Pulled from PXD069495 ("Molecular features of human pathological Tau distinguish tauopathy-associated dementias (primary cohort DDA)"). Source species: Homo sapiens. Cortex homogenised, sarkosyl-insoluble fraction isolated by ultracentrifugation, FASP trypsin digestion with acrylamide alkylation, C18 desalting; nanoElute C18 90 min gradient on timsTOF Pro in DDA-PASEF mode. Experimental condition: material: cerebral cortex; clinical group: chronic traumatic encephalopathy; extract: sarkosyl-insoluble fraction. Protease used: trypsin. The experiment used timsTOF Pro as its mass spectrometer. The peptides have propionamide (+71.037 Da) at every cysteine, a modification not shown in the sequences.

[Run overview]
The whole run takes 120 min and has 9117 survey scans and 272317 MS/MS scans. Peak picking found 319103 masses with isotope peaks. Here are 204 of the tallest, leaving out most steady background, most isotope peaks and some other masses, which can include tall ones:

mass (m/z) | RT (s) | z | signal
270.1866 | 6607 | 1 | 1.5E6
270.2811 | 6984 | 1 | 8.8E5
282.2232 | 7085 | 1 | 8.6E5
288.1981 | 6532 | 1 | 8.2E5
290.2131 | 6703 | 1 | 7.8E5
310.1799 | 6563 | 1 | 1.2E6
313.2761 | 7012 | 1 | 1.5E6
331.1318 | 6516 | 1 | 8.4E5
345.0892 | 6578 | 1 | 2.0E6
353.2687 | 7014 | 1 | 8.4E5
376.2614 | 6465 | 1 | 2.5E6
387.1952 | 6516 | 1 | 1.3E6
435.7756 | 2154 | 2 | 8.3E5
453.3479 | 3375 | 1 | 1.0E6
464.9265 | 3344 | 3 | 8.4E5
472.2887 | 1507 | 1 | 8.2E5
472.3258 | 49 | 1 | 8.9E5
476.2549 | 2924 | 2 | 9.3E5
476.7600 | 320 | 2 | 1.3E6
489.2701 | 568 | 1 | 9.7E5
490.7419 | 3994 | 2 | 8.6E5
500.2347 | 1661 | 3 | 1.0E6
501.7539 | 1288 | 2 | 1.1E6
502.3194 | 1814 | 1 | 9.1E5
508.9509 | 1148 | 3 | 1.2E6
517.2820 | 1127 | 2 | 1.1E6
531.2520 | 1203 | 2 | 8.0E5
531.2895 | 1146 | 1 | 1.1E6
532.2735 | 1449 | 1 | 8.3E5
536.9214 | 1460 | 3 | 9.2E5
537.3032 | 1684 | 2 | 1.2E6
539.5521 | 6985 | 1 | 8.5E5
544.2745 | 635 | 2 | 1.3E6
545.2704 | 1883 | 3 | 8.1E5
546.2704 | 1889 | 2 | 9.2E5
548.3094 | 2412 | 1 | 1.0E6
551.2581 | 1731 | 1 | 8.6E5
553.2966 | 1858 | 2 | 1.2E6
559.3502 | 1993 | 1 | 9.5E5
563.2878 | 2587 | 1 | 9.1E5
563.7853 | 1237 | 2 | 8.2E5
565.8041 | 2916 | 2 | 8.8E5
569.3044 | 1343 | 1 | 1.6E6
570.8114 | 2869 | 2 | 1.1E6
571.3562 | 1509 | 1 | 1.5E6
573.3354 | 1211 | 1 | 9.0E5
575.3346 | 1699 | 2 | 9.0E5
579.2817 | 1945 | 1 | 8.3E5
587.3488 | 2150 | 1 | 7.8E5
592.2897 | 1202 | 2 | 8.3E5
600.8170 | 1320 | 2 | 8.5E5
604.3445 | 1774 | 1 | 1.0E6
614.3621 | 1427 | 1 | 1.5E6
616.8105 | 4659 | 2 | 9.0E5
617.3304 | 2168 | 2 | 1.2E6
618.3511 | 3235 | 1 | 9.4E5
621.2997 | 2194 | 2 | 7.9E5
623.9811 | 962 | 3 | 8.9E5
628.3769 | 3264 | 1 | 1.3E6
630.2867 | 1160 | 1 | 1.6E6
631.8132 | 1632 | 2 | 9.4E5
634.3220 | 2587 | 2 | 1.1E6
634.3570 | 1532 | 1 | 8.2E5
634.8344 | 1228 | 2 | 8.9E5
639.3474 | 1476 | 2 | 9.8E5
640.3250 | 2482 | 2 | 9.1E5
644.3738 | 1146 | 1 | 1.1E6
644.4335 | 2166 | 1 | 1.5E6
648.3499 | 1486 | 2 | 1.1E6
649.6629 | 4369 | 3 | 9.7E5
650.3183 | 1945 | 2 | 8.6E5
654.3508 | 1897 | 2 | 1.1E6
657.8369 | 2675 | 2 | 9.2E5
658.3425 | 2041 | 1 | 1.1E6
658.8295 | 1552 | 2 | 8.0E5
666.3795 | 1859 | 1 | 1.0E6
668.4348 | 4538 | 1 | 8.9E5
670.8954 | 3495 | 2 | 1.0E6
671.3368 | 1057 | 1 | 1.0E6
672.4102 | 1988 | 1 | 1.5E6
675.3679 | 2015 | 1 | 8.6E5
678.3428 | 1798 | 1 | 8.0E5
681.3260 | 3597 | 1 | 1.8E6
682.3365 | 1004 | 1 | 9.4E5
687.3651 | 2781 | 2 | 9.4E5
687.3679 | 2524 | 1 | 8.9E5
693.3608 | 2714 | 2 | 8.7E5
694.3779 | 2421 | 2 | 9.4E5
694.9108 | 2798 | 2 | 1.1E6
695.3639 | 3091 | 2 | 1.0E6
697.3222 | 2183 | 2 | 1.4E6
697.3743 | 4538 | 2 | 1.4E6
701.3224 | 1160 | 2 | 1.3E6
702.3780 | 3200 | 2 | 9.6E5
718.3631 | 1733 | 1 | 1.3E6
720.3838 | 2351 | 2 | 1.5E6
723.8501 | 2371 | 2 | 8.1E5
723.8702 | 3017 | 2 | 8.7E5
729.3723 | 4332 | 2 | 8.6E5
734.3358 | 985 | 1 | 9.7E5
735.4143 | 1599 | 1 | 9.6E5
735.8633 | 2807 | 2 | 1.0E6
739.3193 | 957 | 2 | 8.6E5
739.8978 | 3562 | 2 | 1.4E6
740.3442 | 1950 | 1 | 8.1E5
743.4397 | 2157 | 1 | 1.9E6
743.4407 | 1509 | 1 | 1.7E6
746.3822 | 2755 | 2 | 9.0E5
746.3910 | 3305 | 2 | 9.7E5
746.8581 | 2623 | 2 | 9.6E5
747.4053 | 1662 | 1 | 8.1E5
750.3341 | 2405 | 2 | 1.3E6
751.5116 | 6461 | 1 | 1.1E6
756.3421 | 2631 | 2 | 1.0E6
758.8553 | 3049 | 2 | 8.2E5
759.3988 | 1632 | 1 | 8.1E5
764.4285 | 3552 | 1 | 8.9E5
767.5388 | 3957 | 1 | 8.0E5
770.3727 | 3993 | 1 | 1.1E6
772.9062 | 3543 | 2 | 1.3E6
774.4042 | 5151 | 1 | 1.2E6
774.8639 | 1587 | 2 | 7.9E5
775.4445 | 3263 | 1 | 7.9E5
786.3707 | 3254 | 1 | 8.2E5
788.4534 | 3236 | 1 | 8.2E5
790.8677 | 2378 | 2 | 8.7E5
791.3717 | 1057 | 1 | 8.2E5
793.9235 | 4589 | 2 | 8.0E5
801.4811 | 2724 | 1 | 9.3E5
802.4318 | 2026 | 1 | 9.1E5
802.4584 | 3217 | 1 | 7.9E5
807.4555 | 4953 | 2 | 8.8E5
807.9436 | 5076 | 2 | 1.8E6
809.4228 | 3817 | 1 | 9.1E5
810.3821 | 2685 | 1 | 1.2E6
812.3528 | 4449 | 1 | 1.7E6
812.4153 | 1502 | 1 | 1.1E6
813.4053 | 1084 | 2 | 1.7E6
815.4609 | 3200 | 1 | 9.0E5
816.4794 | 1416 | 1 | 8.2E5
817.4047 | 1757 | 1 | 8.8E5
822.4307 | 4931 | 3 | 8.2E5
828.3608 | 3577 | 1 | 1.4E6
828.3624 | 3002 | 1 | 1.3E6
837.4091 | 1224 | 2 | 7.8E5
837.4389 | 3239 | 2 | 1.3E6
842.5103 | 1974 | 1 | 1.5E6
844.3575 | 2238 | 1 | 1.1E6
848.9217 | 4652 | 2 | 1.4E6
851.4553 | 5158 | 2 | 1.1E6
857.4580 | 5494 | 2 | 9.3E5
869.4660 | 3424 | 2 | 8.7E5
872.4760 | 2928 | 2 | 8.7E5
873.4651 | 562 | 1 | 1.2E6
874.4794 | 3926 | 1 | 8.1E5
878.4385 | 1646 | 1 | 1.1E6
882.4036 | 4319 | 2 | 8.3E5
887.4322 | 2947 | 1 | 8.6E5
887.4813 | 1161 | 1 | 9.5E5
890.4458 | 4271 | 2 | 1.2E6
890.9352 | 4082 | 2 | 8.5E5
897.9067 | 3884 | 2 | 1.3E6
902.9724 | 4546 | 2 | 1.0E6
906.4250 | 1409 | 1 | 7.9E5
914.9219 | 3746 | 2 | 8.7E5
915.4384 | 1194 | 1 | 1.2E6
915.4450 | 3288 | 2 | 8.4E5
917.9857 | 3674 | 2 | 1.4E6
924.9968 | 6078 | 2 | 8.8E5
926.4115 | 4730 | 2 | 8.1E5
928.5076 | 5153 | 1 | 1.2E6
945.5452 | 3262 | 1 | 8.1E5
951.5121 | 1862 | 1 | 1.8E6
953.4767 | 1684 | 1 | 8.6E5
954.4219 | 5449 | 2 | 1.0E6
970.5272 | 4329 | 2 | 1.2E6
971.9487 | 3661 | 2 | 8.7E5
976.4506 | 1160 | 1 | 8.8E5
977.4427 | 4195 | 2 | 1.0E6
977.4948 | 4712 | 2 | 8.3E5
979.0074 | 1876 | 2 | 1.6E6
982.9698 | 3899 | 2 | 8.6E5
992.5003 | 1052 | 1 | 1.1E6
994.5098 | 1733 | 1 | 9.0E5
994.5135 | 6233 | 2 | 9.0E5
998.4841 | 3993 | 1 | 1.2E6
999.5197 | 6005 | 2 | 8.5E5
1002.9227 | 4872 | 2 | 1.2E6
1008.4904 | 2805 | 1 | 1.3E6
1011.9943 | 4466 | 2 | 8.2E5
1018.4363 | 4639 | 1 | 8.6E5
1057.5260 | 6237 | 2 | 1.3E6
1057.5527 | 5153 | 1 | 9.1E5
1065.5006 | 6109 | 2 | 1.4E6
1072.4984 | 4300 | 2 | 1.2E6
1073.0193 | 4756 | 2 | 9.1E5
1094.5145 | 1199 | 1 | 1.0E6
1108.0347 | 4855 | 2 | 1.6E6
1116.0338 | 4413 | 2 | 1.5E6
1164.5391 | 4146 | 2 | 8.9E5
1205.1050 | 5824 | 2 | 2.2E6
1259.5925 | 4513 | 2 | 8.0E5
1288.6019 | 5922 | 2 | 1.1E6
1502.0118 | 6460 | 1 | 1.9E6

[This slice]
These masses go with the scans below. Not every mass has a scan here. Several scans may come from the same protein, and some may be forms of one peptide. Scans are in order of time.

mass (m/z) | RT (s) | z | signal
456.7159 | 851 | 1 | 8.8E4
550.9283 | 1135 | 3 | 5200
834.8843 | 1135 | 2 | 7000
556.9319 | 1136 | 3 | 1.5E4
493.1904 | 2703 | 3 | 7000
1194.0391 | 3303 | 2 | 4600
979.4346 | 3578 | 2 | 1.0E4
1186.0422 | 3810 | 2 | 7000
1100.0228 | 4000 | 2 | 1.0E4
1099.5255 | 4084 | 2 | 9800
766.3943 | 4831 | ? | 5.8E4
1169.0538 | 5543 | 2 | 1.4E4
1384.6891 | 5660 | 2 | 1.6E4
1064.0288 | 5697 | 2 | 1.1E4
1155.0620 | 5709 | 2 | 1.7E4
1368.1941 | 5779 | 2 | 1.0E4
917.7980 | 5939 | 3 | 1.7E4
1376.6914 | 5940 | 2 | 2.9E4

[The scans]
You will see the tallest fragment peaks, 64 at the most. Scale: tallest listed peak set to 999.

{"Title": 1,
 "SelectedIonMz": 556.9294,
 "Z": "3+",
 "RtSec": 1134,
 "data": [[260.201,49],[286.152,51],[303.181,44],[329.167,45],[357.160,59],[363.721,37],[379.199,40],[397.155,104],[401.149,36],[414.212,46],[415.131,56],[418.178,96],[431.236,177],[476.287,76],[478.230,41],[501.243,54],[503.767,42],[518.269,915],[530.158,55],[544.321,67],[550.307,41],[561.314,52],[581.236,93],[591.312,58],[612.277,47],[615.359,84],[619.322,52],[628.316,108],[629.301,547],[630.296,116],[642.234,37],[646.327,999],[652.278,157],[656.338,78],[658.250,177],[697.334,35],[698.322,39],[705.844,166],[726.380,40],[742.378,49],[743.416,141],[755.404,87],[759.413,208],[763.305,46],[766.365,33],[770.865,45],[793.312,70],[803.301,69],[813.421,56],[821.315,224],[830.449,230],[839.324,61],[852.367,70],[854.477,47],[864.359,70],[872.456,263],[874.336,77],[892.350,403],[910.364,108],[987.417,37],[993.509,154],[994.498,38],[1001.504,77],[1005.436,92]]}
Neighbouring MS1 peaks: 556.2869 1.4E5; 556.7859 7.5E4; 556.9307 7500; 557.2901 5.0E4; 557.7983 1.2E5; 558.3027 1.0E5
Best match: EECDKYALQSQQR [99%]
From: 3-ketoacyl-CoA thiolase, mitochondrial (ACAA2, P42765)
Annotation:
286.15	y2-NH3
303.18	y2
414.21	y3-NH3
415.13	b3-H2O
418.18	internal CDK
431.24	y3
476.29	internal KYAL
478.23	internal DKYA
501.24	y4-NH3
518.27	y4
530.16	b4-H2O
561.31	y9++
581.24	internal CDKY
628.32	y5-H2O
629.30	y5-NH3
646.33	y5
658.25	b5-H2O
697.33	y11-NH3++
705.84	y11++
742.38	y6-NH3
759.41	y6
813.42	y7-NH3
821.32	b6-H2O
830.45	y7
839.32	b6
892.35	b7-H2O
910.36	b7
993.51	y8
1005.44	b8-H2O

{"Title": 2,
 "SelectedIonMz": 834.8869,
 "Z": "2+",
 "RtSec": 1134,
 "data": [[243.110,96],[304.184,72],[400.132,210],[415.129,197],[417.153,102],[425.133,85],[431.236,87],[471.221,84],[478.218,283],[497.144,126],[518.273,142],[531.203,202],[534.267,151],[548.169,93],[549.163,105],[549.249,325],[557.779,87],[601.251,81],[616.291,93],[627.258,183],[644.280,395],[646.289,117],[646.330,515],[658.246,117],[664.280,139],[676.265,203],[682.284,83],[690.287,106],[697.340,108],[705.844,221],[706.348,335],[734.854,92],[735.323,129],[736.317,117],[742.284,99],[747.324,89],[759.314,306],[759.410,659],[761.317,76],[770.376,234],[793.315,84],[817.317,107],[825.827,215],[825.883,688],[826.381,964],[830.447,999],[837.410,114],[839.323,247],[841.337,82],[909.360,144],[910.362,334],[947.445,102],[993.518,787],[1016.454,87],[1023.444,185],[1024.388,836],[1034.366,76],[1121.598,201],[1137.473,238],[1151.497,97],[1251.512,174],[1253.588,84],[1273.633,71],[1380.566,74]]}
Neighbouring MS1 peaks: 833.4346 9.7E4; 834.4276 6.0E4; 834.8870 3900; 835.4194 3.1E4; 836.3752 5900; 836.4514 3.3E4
The same neutral mass as scan 1, at another charge and at about the same time. Shared peaks include scan 1's b7, y3, y4, y5, y6, y7, y8 and y11++.
Best match: EECDKYALQSQQR [99%]
From: 3-ketoacyl-CoA thiolase, mitochondrial (ACAA2, P42765)
Annotation:
415.13	b3-H2O
431.24	y3
518.27	y4
548.17	b4
646.33	y5
658.25	b5-H2O
676.27	b5
697.34	y11-NH3++
705.84	y11++
706.35	y11++ 13C
759.41	y6
770.38	y12++
825.88	precursor-H2O++
826.38	precursor-NH3++
830.45	y7
839.32	b6
910.36	b7
993.52	y8
1023.44	b8
1121.60	y9
1151.50	b9
Probable second peptide in the scan: CNQNIDCADASDEK [z=2] - b3 417.15, y4 478.22, y5 549.25, b5 644.28, y6 664.28, b6 759.31, y8 909.36, y9 1024.39, y10 1137.47, y11 1251.51

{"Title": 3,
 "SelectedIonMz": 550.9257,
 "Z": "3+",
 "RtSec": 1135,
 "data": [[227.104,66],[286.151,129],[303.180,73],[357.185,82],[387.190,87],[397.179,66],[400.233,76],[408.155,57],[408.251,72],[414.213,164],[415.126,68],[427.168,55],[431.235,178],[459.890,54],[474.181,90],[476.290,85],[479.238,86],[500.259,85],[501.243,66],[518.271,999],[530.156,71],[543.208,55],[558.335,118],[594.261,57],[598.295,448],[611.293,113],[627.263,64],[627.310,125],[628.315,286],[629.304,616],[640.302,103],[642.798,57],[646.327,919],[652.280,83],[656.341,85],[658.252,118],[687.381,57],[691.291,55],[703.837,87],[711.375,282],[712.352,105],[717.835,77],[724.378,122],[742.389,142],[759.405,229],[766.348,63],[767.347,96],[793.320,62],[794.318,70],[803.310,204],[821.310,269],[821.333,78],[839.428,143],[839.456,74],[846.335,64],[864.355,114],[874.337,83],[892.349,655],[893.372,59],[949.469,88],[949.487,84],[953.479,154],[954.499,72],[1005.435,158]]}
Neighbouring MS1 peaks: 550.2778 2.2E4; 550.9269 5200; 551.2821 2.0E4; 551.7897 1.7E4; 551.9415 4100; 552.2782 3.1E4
Best match: EECD(-h2o)KYALQSQQR [45%]; else EE(-h2o)CDKYALQSQQR [20%]; else E(-h2o)ECDKYALQSQQR [20%]
The doubt is over which residue is modified.
From: 3-ketoacyl-CoA thiolase, mitochondrial (ACAA2, P42765)
Annotation, taking the likeliest candidate:
286.15	y2-NH3
303.18	y2
414.21	y3-NH3
415.13	b3-H2O
431.24	y3
476.29	internal KYAL
500.26	y4-H2O
501.24	y4-NH3
518.27	y4
530.16	b4
628.32	y5-H2O
629.30	y5-NH3
646.33	y5
658.25	b5
742.39	y6-NH3
759.41	y6
793.32	a6
803.31	b6-H2O
821.31	b6
864.36	a7
874.34	b7-H2O
892.35	b7
1005.44	b8

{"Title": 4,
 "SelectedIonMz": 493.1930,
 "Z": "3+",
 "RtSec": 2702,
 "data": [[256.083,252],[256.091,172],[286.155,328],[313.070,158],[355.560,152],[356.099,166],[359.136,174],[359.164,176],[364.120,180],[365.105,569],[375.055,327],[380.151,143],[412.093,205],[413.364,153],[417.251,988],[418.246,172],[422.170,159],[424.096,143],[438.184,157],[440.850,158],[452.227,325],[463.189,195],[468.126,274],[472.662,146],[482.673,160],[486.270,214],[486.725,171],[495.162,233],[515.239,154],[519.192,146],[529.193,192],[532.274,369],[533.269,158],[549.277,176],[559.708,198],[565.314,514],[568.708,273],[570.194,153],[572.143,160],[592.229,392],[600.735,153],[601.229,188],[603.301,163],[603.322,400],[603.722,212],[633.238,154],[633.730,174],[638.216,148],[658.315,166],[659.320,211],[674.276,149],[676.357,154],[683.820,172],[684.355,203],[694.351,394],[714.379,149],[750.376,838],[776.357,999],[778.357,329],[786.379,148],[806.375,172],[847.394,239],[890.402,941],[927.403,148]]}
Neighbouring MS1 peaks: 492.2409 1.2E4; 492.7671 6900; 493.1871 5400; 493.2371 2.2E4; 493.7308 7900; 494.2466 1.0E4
Best match: unassigned

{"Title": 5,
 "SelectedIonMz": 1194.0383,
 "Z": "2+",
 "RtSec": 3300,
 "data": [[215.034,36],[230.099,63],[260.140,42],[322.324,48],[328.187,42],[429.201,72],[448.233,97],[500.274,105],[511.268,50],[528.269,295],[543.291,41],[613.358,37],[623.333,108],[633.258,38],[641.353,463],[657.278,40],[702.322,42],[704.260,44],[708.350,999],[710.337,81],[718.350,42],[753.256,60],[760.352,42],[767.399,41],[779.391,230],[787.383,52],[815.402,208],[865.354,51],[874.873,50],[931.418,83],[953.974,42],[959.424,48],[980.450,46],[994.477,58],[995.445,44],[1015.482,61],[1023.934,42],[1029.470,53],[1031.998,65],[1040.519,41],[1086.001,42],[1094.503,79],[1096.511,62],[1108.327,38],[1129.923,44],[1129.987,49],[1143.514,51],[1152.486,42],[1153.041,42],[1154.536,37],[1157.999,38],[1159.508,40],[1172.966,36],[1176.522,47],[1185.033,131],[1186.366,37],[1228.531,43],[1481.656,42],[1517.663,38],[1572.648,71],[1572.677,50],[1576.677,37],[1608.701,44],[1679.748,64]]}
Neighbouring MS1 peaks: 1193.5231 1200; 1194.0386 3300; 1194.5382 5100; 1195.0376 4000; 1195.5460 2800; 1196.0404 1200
Best match: EAEVVLCGGTESM(ox)SQAPYCVR [98%]
From: 3-ketoacyl-CoA thiolase, mitochondrial (ACAA2, P42765)
Annotation:
328.19	internal EVV
429.20	b4
448.23	y3
500.27	a5
528.27	b5
613.36	a6
623.33	b6-H2O
641.35	b6
708.35	y5
779.39	y6
815.40	b7
865.35	y15-NH3++
994.48	y8
1029.47	y18++
1159.51	b11
1185.03	precursor-H2O++
1228.53	y10
1572.68	y14
1608.70	b15
1679.75	b16

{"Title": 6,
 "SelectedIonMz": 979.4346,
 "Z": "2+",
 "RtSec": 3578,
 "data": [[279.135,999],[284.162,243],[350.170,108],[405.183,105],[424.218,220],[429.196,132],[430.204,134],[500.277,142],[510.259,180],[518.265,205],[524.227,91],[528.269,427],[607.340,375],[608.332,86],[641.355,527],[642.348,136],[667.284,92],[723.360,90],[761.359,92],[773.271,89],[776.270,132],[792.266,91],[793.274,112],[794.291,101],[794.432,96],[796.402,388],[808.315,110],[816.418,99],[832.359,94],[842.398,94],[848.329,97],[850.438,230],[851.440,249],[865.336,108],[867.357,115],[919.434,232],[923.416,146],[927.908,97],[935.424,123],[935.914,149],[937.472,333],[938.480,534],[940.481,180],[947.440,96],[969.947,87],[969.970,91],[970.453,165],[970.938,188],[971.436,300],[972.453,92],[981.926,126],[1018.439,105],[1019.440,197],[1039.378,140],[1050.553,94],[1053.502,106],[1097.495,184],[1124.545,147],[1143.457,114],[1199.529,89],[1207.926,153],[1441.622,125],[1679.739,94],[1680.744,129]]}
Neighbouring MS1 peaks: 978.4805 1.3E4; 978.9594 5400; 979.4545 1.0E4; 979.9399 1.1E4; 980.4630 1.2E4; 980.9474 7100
Relative to scan 5, the neutral mass is about 429.21 Da lighter. Recurring here: that scan's b4, b5, b6 and b16. Shifted by that mass: that scan's y5 to 279.14 (y2 here), y14 to 1143.46 (y11 here).
Best match: EAEVVLCGGTESM(ox)SQAPY [80%]; else something else [20%]
From: 3-ketoacyl-CoA thiolase, mitochondrial (ACAA2, P42765), if the peptide is right
Annotation:
279.14	y2
350.17	y3
429.20	b4
500.28	a5
510.26	b5-H2O
528.27	b5
641.36	b6
947.44	precursor-CH4SO++
1143.46	y11
1679.74	b16
1680.74	b16 13C

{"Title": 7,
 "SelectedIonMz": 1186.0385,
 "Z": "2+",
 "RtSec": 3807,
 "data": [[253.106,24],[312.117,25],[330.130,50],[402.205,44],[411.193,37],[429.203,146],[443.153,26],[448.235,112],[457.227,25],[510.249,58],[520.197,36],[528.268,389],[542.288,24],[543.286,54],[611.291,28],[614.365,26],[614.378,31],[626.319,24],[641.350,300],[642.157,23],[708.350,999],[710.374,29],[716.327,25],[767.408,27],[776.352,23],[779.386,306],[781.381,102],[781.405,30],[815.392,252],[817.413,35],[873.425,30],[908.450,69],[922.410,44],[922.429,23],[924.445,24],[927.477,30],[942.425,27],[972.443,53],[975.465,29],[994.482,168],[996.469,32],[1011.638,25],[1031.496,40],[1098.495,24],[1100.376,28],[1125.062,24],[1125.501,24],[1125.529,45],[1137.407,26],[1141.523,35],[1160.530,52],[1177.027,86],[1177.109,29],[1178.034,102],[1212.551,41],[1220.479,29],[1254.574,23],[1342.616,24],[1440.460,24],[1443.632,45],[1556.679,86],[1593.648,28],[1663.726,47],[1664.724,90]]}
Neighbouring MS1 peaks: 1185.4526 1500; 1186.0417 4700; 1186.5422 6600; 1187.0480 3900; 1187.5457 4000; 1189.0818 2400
Relative to scan 5, this peptide measures about 16.00 Da lighter. Shared peaks include scan 5's b4, b5, b6, b7, y3, y5, y6 and y8. Shifted by that mass: scan 5's b16 to 1663.73, y10 to 1212.55, y14 to 1556.68.
Best match: EAEVVLCGGTESMSQAPYCVR [99%]
From: 3-ketoacyl-CoA thiolase, mitochondrial (ACAA2, P42765)
Annotation:
312.12	b3-H2O
330.13	b3
411.19	b4-H2O
429.20	b4
448.24	y3
510.25	b5-H2O
528.27	b5
611.29	y4
641.35	b6
708.35	y5
779.39	y6
815.39	b7
922.41	y16++
994.48	y8
1125.53	y9
1141.52	b11-H2O
1177.03	precursor-H2O++
1212.55	y10
1556.68	y14
1663.73	b16
1664.72	b16 13C

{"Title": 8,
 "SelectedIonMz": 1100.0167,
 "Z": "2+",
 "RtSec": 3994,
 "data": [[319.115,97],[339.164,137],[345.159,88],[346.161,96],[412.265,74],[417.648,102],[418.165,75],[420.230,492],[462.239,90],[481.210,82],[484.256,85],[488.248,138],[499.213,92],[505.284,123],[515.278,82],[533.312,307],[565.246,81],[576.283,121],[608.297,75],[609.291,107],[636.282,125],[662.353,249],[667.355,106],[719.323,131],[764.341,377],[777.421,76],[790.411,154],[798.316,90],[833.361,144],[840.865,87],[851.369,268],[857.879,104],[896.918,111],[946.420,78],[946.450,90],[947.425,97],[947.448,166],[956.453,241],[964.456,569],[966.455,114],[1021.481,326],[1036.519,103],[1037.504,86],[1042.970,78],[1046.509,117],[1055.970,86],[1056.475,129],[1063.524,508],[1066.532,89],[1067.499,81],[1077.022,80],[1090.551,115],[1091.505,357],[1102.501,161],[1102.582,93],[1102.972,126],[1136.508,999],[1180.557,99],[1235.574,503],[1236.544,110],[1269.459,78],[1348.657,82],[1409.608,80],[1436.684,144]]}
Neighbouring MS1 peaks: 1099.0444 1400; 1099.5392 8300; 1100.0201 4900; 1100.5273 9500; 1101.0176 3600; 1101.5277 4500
Best match: LCGSGFQSIVN(deam)GCQEICVK [98%]
From: 3-ketoacyl-CoA thiolase, mitochondrial (ACAA2, P42765)
Annotation:
345.16	b3
420.23	y3
533.31	y4
609.29	y10-H2O++
636.28	b6
662.35	y5
764.34	b7
790.41	y6
833.36	b8-H2O
851.37	b8
946.45	b9-H2O
947.43	b9-NH3
947.45	y17-H2O++
956.45	y17++
964.46	b9
1021.48	y8
1063.52	b10
1091.51	precursor-NH3++
1136.51	y9
1235.57	b12
1348.66	y11
1409.61	b13

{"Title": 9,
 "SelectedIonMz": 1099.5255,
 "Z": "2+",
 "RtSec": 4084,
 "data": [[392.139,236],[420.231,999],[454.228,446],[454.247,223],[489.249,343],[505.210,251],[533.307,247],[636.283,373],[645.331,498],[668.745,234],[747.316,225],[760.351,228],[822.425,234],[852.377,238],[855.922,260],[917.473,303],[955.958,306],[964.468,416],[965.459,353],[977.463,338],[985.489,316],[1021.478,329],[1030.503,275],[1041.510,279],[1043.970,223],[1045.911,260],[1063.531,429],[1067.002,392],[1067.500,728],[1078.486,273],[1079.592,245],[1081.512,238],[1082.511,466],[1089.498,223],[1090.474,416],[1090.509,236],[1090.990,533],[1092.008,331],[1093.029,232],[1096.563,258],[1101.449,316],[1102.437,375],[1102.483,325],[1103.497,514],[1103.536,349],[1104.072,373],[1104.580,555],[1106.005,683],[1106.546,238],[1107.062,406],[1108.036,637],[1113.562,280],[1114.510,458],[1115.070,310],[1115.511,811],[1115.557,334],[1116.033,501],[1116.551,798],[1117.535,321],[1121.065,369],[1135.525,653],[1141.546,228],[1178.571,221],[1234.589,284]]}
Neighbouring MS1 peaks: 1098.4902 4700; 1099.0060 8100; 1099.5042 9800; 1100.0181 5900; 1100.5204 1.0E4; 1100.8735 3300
Against scan 8, this peptide measures about 0.98 Da lighter. The peaks in common include that scan's b6, b9, b10, y3, y4 and y8. Shifted by that mass, divided by the ion's charge: that scan's b12 to 1234.59, y9 to 1135.53, y17++ to 955.96.
Best match: LCGSGFQSIVNGCQEICVK [90%]
From: 3-ketoacyl-CoA thiolase, mitochondrial (ACAA2, P42765)
Annotation:
420.23	y3
533.31	y4
636.28	b6
645.33	y5-NH3
747.32	b7-NH3
955.96	y17++
964.47	b9
1021.48	y8
1063.53	b10
1090.51	precursor-H2O++
1090.99	precursor-NH3++
1117.54	y9-H2O
1135.53	y9
1234.59	b12

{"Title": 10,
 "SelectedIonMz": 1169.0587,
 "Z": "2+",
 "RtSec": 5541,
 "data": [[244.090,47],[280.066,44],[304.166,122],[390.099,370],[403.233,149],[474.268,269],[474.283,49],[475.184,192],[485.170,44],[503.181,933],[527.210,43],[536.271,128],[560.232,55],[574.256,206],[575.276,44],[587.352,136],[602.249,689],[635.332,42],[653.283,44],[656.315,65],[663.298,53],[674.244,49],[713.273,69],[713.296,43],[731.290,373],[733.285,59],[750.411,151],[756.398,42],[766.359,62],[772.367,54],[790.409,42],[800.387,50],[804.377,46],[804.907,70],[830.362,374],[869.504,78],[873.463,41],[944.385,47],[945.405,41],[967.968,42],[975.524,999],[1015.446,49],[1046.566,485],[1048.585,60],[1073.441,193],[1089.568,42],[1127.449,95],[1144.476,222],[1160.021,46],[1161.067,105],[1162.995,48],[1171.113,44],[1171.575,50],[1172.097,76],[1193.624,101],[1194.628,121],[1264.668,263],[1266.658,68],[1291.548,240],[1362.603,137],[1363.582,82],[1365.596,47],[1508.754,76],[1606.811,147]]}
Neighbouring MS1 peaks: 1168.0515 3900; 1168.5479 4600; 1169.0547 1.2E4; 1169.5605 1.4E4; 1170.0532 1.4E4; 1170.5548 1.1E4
Best match: (fo)-DMDLVEVNEAFAPQYLAVER [90%]
From: 3-ketoacyl-CoA thiolase, mitochondrial (ACAA2, P42765)
Annotation:
304.17	y2
390.10	b3
403.23	y3
474.27	y4
475.18	a4
485.17	b4-H2O
503.18	b4
574.26	a5
587.35	y5
602.25	b5
713.27	b6-H2O
731.29	b6
750.41	y6
830.36	b7
944.39	b8
975.52	y8
1046.57	y9
1073.44	b9
1127.45	b10-NH3
1144.48	b10
1193.62	y10
1194.63	y10 13C
1264.67	y11
1291.55	b11
1362.60	b12
1606.81	y14

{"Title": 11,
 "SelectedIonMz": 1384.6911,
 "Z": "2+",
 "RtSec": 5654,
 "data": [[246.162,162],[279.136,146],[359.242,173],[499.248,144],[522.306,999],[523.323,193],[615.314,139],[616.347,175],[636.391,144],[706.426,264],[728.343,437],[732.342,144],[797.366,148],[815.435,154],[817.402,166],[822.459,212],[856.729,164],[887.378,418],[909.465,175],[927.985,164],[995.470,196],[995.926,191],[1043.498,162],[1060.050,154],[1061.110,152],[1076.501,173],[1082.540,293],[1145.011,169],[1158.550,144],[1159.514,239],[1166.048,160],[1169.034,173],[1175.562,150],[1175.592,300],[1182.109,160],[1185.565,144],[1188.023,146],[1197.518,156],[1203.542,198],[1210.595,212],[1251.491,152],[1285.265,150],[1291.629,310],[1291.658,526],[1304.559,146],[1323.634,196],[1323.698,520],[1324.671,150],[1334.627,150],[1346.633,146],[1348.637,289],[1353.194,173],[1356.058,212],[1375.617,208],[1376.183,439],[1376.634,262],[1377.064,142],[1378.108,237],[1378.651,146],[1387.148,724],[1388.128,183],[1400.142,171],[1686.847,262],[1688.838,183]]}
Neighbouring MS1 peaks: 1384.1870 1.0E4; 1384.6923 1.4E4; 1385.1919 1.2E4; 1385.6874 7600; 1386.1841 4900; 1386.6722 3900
Best match: VSPETVDSVIM(ox)GN(deam)VLQSSSDAIYLAR [75%]; else VSPETVDSVIM(ox)GNVLQSSSDAIYLAR picked at isotope +1 [5%]; else something else [20%]
A deamidated peptide is hard to tell from a heavier isotope of the unmodified one.
From: 3-ketoacyl-CoA thiolase, mitochondrial (ACAA2, P42765), if the peptide is right
Annotation, taking the likeliest candidate:
359.24	y3
522.31	y4
706.43	y6
728.34	b7
797.37	b8-H2O
927.99	y17++
1082.54	y10
1210.60	y11
1291.63	y24++
1323.70	y12
1346.63	b13
1376.18	precursor-NH3++
1686.85	b16

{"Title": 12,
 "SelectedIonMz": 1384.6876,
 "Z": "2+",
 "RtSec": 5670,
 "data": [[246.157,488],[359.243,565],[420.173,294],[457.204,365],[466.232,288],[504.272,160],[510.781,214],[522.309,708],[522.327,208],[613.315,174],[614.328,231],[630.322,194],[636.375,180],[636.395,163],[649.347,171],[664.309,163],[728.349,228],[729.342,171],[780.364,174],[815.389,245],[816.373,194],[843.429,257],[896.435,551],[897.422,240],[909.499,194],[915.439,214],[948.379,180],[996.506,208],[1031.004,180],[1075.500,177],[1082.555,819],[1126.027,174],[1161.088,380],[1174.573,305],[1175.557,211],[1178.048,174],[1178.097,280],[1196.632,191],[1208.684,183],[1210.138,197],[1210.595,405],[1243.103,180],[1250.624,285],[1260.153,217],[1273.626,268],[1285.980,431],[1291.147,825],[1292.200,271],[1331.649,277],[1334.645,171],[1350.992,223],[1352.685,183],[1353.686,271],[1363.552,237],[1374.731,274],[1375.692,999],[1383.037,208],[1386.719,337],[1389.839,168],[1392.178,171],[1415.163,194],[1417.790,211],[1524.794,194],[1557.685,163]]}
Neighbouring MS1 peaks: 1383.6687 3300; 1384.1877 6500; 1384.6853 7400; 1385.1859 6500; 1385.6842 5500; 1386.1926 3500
Best match: VSPETVDSVIM(ox)GNVLQSSSDAIYLAR picked at isotope +1 [55%]; else VSPETVDSVIM(ox)GN(deam)VLQSSSDAIYLAR [20%]; else something else [25%]
A deamidated peptide is hard to tell from a heavier isotope of the unmodified one.
From: 3-ketoacyl-CoA thiolase, mitochondrial (ACAA2, P42765), if the peptide is right
Annotation, taking the likeliest candidate:
246.16	y2
359.24	y3
522.31	y4
613.32	b6
728.35	b7
815.39	b8
896.44	b9-H2O
1082.56	y10
1174.57	b11
1178.10	y22++
1210.60	y11
1291.15	y24++
1334.65	y25++
1375.69	precursor-NH3++

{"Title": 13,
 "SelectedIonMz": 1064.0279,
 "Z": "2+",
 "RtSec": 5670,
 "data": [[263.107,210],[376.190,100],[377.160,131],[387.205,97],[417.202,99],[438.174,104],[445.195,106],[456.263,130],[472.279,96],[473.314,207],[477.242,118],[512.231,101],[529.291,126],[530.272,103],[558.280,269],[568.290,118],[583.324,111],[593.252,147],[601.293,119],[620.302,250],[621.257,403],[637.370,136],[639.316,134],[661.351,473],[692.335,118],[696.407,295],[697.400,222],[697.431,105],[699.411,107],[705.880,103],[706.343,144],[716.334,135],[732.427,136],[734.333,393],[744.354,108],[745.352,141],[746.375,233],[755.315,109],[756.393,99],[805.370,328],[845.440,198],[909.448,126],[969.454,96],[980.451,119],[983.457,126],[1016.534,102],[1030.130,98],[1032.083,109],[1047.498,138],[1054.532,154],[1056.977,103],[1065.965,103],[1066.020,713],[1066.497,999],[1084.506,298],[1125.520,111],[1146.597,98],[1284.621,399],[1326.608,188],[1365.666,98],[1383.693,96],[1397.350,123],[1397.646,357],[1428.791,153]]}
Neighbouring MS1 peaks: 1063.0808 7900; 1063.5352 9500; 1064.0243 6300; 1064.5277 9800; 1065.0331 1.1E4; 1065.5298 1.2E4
Best match: LEDSLWVSLTDQHVQLP(ox)M [65%]; else something else [35%]
From: 3-ketoacyl-CoA thiolase, mitochondrial (ACAA2, P42765), if the peptide is right
Annotation:
263.11	y2
376.19	y3
387.21	internal SLW
445.20	b4
558.28	b5
744.35	b6
983.46	y8
1066.50	y9-H2O
1084.51	y9
1284.62	y11
1365.67	y12-H2O
1383.69	y12

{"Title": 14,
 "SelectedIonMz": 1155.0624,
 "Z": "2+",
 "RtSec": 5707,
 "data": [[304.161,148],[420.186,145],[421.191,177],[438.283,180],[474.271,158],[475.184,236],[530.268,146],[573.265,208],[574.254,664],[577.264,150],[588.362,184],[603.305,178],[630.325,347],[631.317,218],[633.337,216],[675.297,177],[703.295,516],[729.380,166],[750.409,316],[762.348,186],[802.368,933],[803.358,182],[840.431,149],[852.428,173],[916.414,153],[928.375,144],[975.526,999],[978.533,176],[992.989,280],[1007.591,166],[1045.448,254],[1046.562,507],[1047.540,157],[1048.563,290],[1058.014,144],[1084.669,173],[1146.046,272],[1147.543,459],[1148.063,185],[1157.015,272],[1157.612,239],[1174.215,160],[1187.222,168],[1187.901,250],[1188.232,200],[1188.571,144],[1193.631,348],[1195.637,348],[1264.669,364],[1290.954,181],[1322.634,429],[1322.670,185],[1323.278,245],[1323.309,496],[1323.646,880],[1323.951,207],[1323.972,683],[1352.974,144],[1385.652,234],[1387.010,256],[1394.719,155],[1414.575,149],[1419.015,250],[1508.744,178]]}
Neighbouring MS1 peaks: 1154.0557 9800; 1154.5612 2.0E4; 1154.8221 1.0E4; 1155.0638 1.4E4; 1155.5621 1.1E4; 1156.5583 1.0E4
Relative to scan 10, this peptide measures about 27.99 Da lighter. Recurring here: that scan's y2, y4, y6, y8, y9, y10 and y11. Shifted by that mass: that scan's b4 to 475.18, b5 to 574.25, b6 to 703.30, b7 to 802.37, b9 to 1045.45.
Best match: DMDLVEVNEAFAPQYLAVER [99%]
From: 3-ketoacyl-CoA thiolase, mitochondrial (ACAA2, P42765)
Annotation:
304.16	y2
474.27	y4
475.18	b4
574.25	b5
675.30	a6
703.30	b6
750.41	y6
802.37	b7
916.41	b8
975.53	y8
1045.45	b9
1046.56	y9
1146.05	precursor-H2O++
1193.63	y10
1264.67	y11

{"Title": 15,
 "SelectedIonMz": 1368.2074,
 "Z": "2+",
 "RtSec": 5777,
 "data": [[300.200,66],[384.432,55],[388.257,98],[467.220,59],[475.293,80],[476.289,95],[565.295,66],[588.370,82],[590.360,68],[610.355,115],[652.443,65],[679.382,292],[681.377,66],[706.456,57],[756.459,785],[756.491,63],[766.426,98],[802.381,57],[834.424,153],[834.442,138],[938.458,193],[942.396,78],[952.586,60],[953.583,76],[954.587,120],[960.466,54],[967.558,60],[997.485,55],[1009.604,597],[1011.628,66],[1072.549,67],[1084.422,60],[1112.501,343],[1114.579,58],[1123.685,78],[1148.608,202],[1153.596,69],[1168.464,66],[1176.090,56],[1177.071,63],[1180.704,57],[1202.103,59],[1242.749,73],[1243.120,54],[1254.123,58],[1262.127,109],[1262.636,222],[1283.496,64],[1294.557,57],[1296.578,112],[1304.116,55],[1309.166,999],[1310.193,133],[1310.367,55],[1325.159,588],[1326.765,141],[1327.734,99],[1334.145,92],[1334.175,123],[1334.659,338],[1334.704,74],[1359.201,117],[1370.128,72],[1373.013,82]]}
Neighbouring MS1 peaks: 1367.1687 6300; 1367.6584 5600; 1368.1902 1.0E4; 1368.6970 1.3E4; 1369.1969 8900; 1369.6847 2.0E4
Best match: IVGYFVSGCDPSIM(ox)GIGPVPAISGALK [99%]
From: 3-ketoacyl-CoA thiolase, mitochondrial (ACAA2, P42765)
Annotation:
388.26	y4
475.29	y5
588.37	y6
590.36	y13++
679.38	b6
756.46	y8
766.43	b7
952.59	y10
997.49	b9
1009.60	y11
1112.50	b10
1262.13	y25++
1262.64	y25++ 13C
1296.58	b12
1326.77	y14
1359.20	precursor-H2O++

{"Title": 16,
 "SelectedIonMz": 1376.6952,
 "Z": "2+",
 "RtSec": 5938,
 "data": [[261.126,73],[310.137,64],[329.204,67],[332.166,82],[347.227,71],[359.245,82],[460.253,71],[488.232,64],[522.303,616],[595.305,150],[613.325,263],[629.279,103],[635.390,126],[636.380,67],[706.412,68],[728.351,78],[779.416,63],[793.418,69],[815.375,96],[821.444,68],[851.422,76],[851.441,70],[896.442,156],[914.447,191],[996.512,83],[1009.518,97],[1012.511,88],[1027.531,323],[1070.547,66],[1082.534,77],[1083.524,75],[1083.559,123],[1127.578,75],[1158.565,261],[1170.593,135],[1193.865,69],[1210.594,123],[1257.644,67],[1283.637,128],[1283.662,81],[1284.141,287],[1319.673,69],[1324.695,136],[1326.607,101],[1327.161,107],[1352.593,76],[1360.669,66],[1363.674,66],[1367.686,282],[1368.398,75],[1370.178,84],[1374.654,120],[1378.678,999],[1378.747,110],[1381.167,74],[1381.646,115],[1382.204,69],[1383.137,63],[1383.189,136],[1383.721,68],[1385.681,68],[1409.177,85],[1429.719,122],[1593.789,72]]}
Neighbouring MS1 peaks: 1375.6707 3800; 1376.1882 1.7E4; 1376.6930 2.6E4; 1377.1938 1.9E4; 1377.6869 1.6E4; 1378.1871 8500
Best match: VSPETVDSVIMGN(deam)VLQSSSDAIYLAR [70%]; else VSPETVDSVIMGNVLQ(deam)SSSDAIYLAR [15%]; else something else [15%]
The doubt is over which residue is modified.
From: 3-ketoacyl-CoA thiolase, mitochondrial (ACAA2, P42765)
Annotation, taking the likeliest candidate:
359.25	y3
522.30	y4
595.31	b6-H2O
613.33	b6
629.28	internal PETVDS
635.39	y5
706.41	y6
728.35	b7
815.38	b8
821.44	y7
896.44	b9-H2O
914.45	b9
1009.52	b10-H2O
1027.53	b10
1070.55	y20++
1082.53	y10
1158.57	b11
1170.59	y22++
1210.59	y11
1283.64	y24++
1284.14	y24++ 13C
1327.16	y25++
1367.69	precursor-H2O++

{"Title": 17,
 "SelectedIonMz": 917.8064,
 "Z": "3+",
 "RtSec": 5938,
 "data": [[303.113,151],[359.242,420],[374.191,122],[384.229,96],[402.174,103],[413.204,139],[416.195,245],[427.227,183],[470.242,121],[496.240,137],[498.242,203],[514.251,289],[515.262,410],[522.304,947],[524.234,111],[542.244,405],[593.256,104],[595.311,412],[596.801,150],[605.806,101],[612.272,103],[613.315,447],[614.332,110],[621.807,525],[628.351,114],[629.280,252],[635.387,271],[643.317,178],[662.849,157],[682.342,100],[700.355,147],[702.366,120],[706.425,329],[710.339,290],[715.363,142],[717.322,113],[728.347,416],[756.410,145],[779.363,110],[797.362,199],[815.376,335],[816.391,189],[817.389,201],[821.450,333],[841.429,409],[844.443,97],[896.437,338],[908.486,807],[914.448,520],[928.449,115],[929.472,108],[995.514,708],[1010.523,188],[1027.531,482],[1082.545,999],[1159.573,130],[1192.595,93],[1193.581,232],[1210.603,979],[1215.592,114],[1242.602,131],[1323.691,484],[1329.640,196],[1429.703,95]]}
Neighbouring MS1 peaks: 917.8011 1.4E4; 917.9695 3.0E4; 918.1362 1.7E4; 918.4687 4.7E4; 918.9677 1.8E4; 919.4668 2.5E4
Best match: VSPETVDSVIMGNVLQSSSDAIYLAR [99%]
From: 3-ketoacyl-CoA thiolase, mitochondrial (ACAA2, P42765)
Annotation:
303.11	internal MGN
359.24	y3
413.20	b4
416.20	internal IMGN
496.24	b5-H2O
514.25	b5
522.30	y4
542.24	internal PETVD
595.31	b6-H2O
596.80	y11-H2O++
605.81	y11++
613.32	b6
629.28	internal PETVDS
635.39	y5
700.36	a7
706.43	y6
710.34	b7-H2O
728.35	b7
797.36	b8-H2O
815.38	b8
821.45	y7
896.44	b9-H2O
908.49	y8
914.45	b9
995.51	y9
1027.53	b10
1082.55	y10
1192.60	y11-H2O
1193.58	y11-NH3
1210.60	y11
1215.59	b12
1323.69	y12
1329.64	b13

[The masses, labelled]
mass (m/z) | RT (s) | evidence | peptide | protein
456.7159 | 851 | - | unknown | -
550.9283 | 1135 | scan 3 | EECD(-h2o)KYALQSQQR (site uncertain) | ACAA2
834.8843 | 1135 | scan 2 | EECDKYALQSQQR | ACAA2
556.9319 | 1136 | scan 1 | EECDKYALQSQQR | ACAA2
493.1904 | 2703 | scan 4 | unknown | -
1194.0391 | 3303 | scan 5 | EAEVVLCGGTESM(ox)SQAPYCVR | ACAA2
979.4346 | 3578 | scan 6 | EAEVVLCGGTESM(ox)SQAPY (uncertain) | ACAA2, if the peptide is right
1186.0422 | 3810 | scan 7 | EAEVVLCGGTESMSQAPYCVR | ACAA2
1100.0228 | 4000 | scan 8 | LCGSGFQSIVN(deam)GCQEICVK | ACAA2
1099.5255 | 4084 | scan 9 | LCGSGFQSIVNGCQEICVK | ACAA2
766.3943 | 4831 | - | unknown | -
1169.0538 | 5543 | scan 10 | (fo)-DMDLVEVNEAFAPQYLAVER | ACAA2
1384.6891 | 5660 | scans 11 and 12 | VSPETVDSVIM(ox)GN(deam)VLQSSSDAIYLAR (uncertain) | ACAA2, if the peptide is right
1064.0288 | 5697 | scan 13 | LEDSLWVSLTDQHVQLP(ox)M (uncertain) | ACAA2, if the peptide is right
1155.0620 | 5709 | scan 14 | DMDLVEVNEAFAPQYLAVER | ACAA2
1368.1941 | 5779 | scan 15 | IVGYFVSGCDPSIM(ox)GIGPVPAISGALK | ACAA2
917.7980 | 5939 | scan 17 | VSPETVDSVIMGNVLQSSSDAIYLAR | ACAA2
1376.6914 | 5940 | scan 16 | VSPETVDSVIMGN(deam)VLQSSSDAIYLAR (site uncertain) | ACAA2

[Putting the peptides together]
- Scans 1, 2, 3, 5, 7, 8, 9, 10, 14, 15, 16 and 17: 6 peptides of 3-ketoacyl-CoA thiolase, mitochondrial (ACAA2, P42765). These scans cover residues 46-71, 91-130, 177-189, 279-305 and 313-332 of its 397 residues. Scans 6, 11, 12 and 13 may belong here too.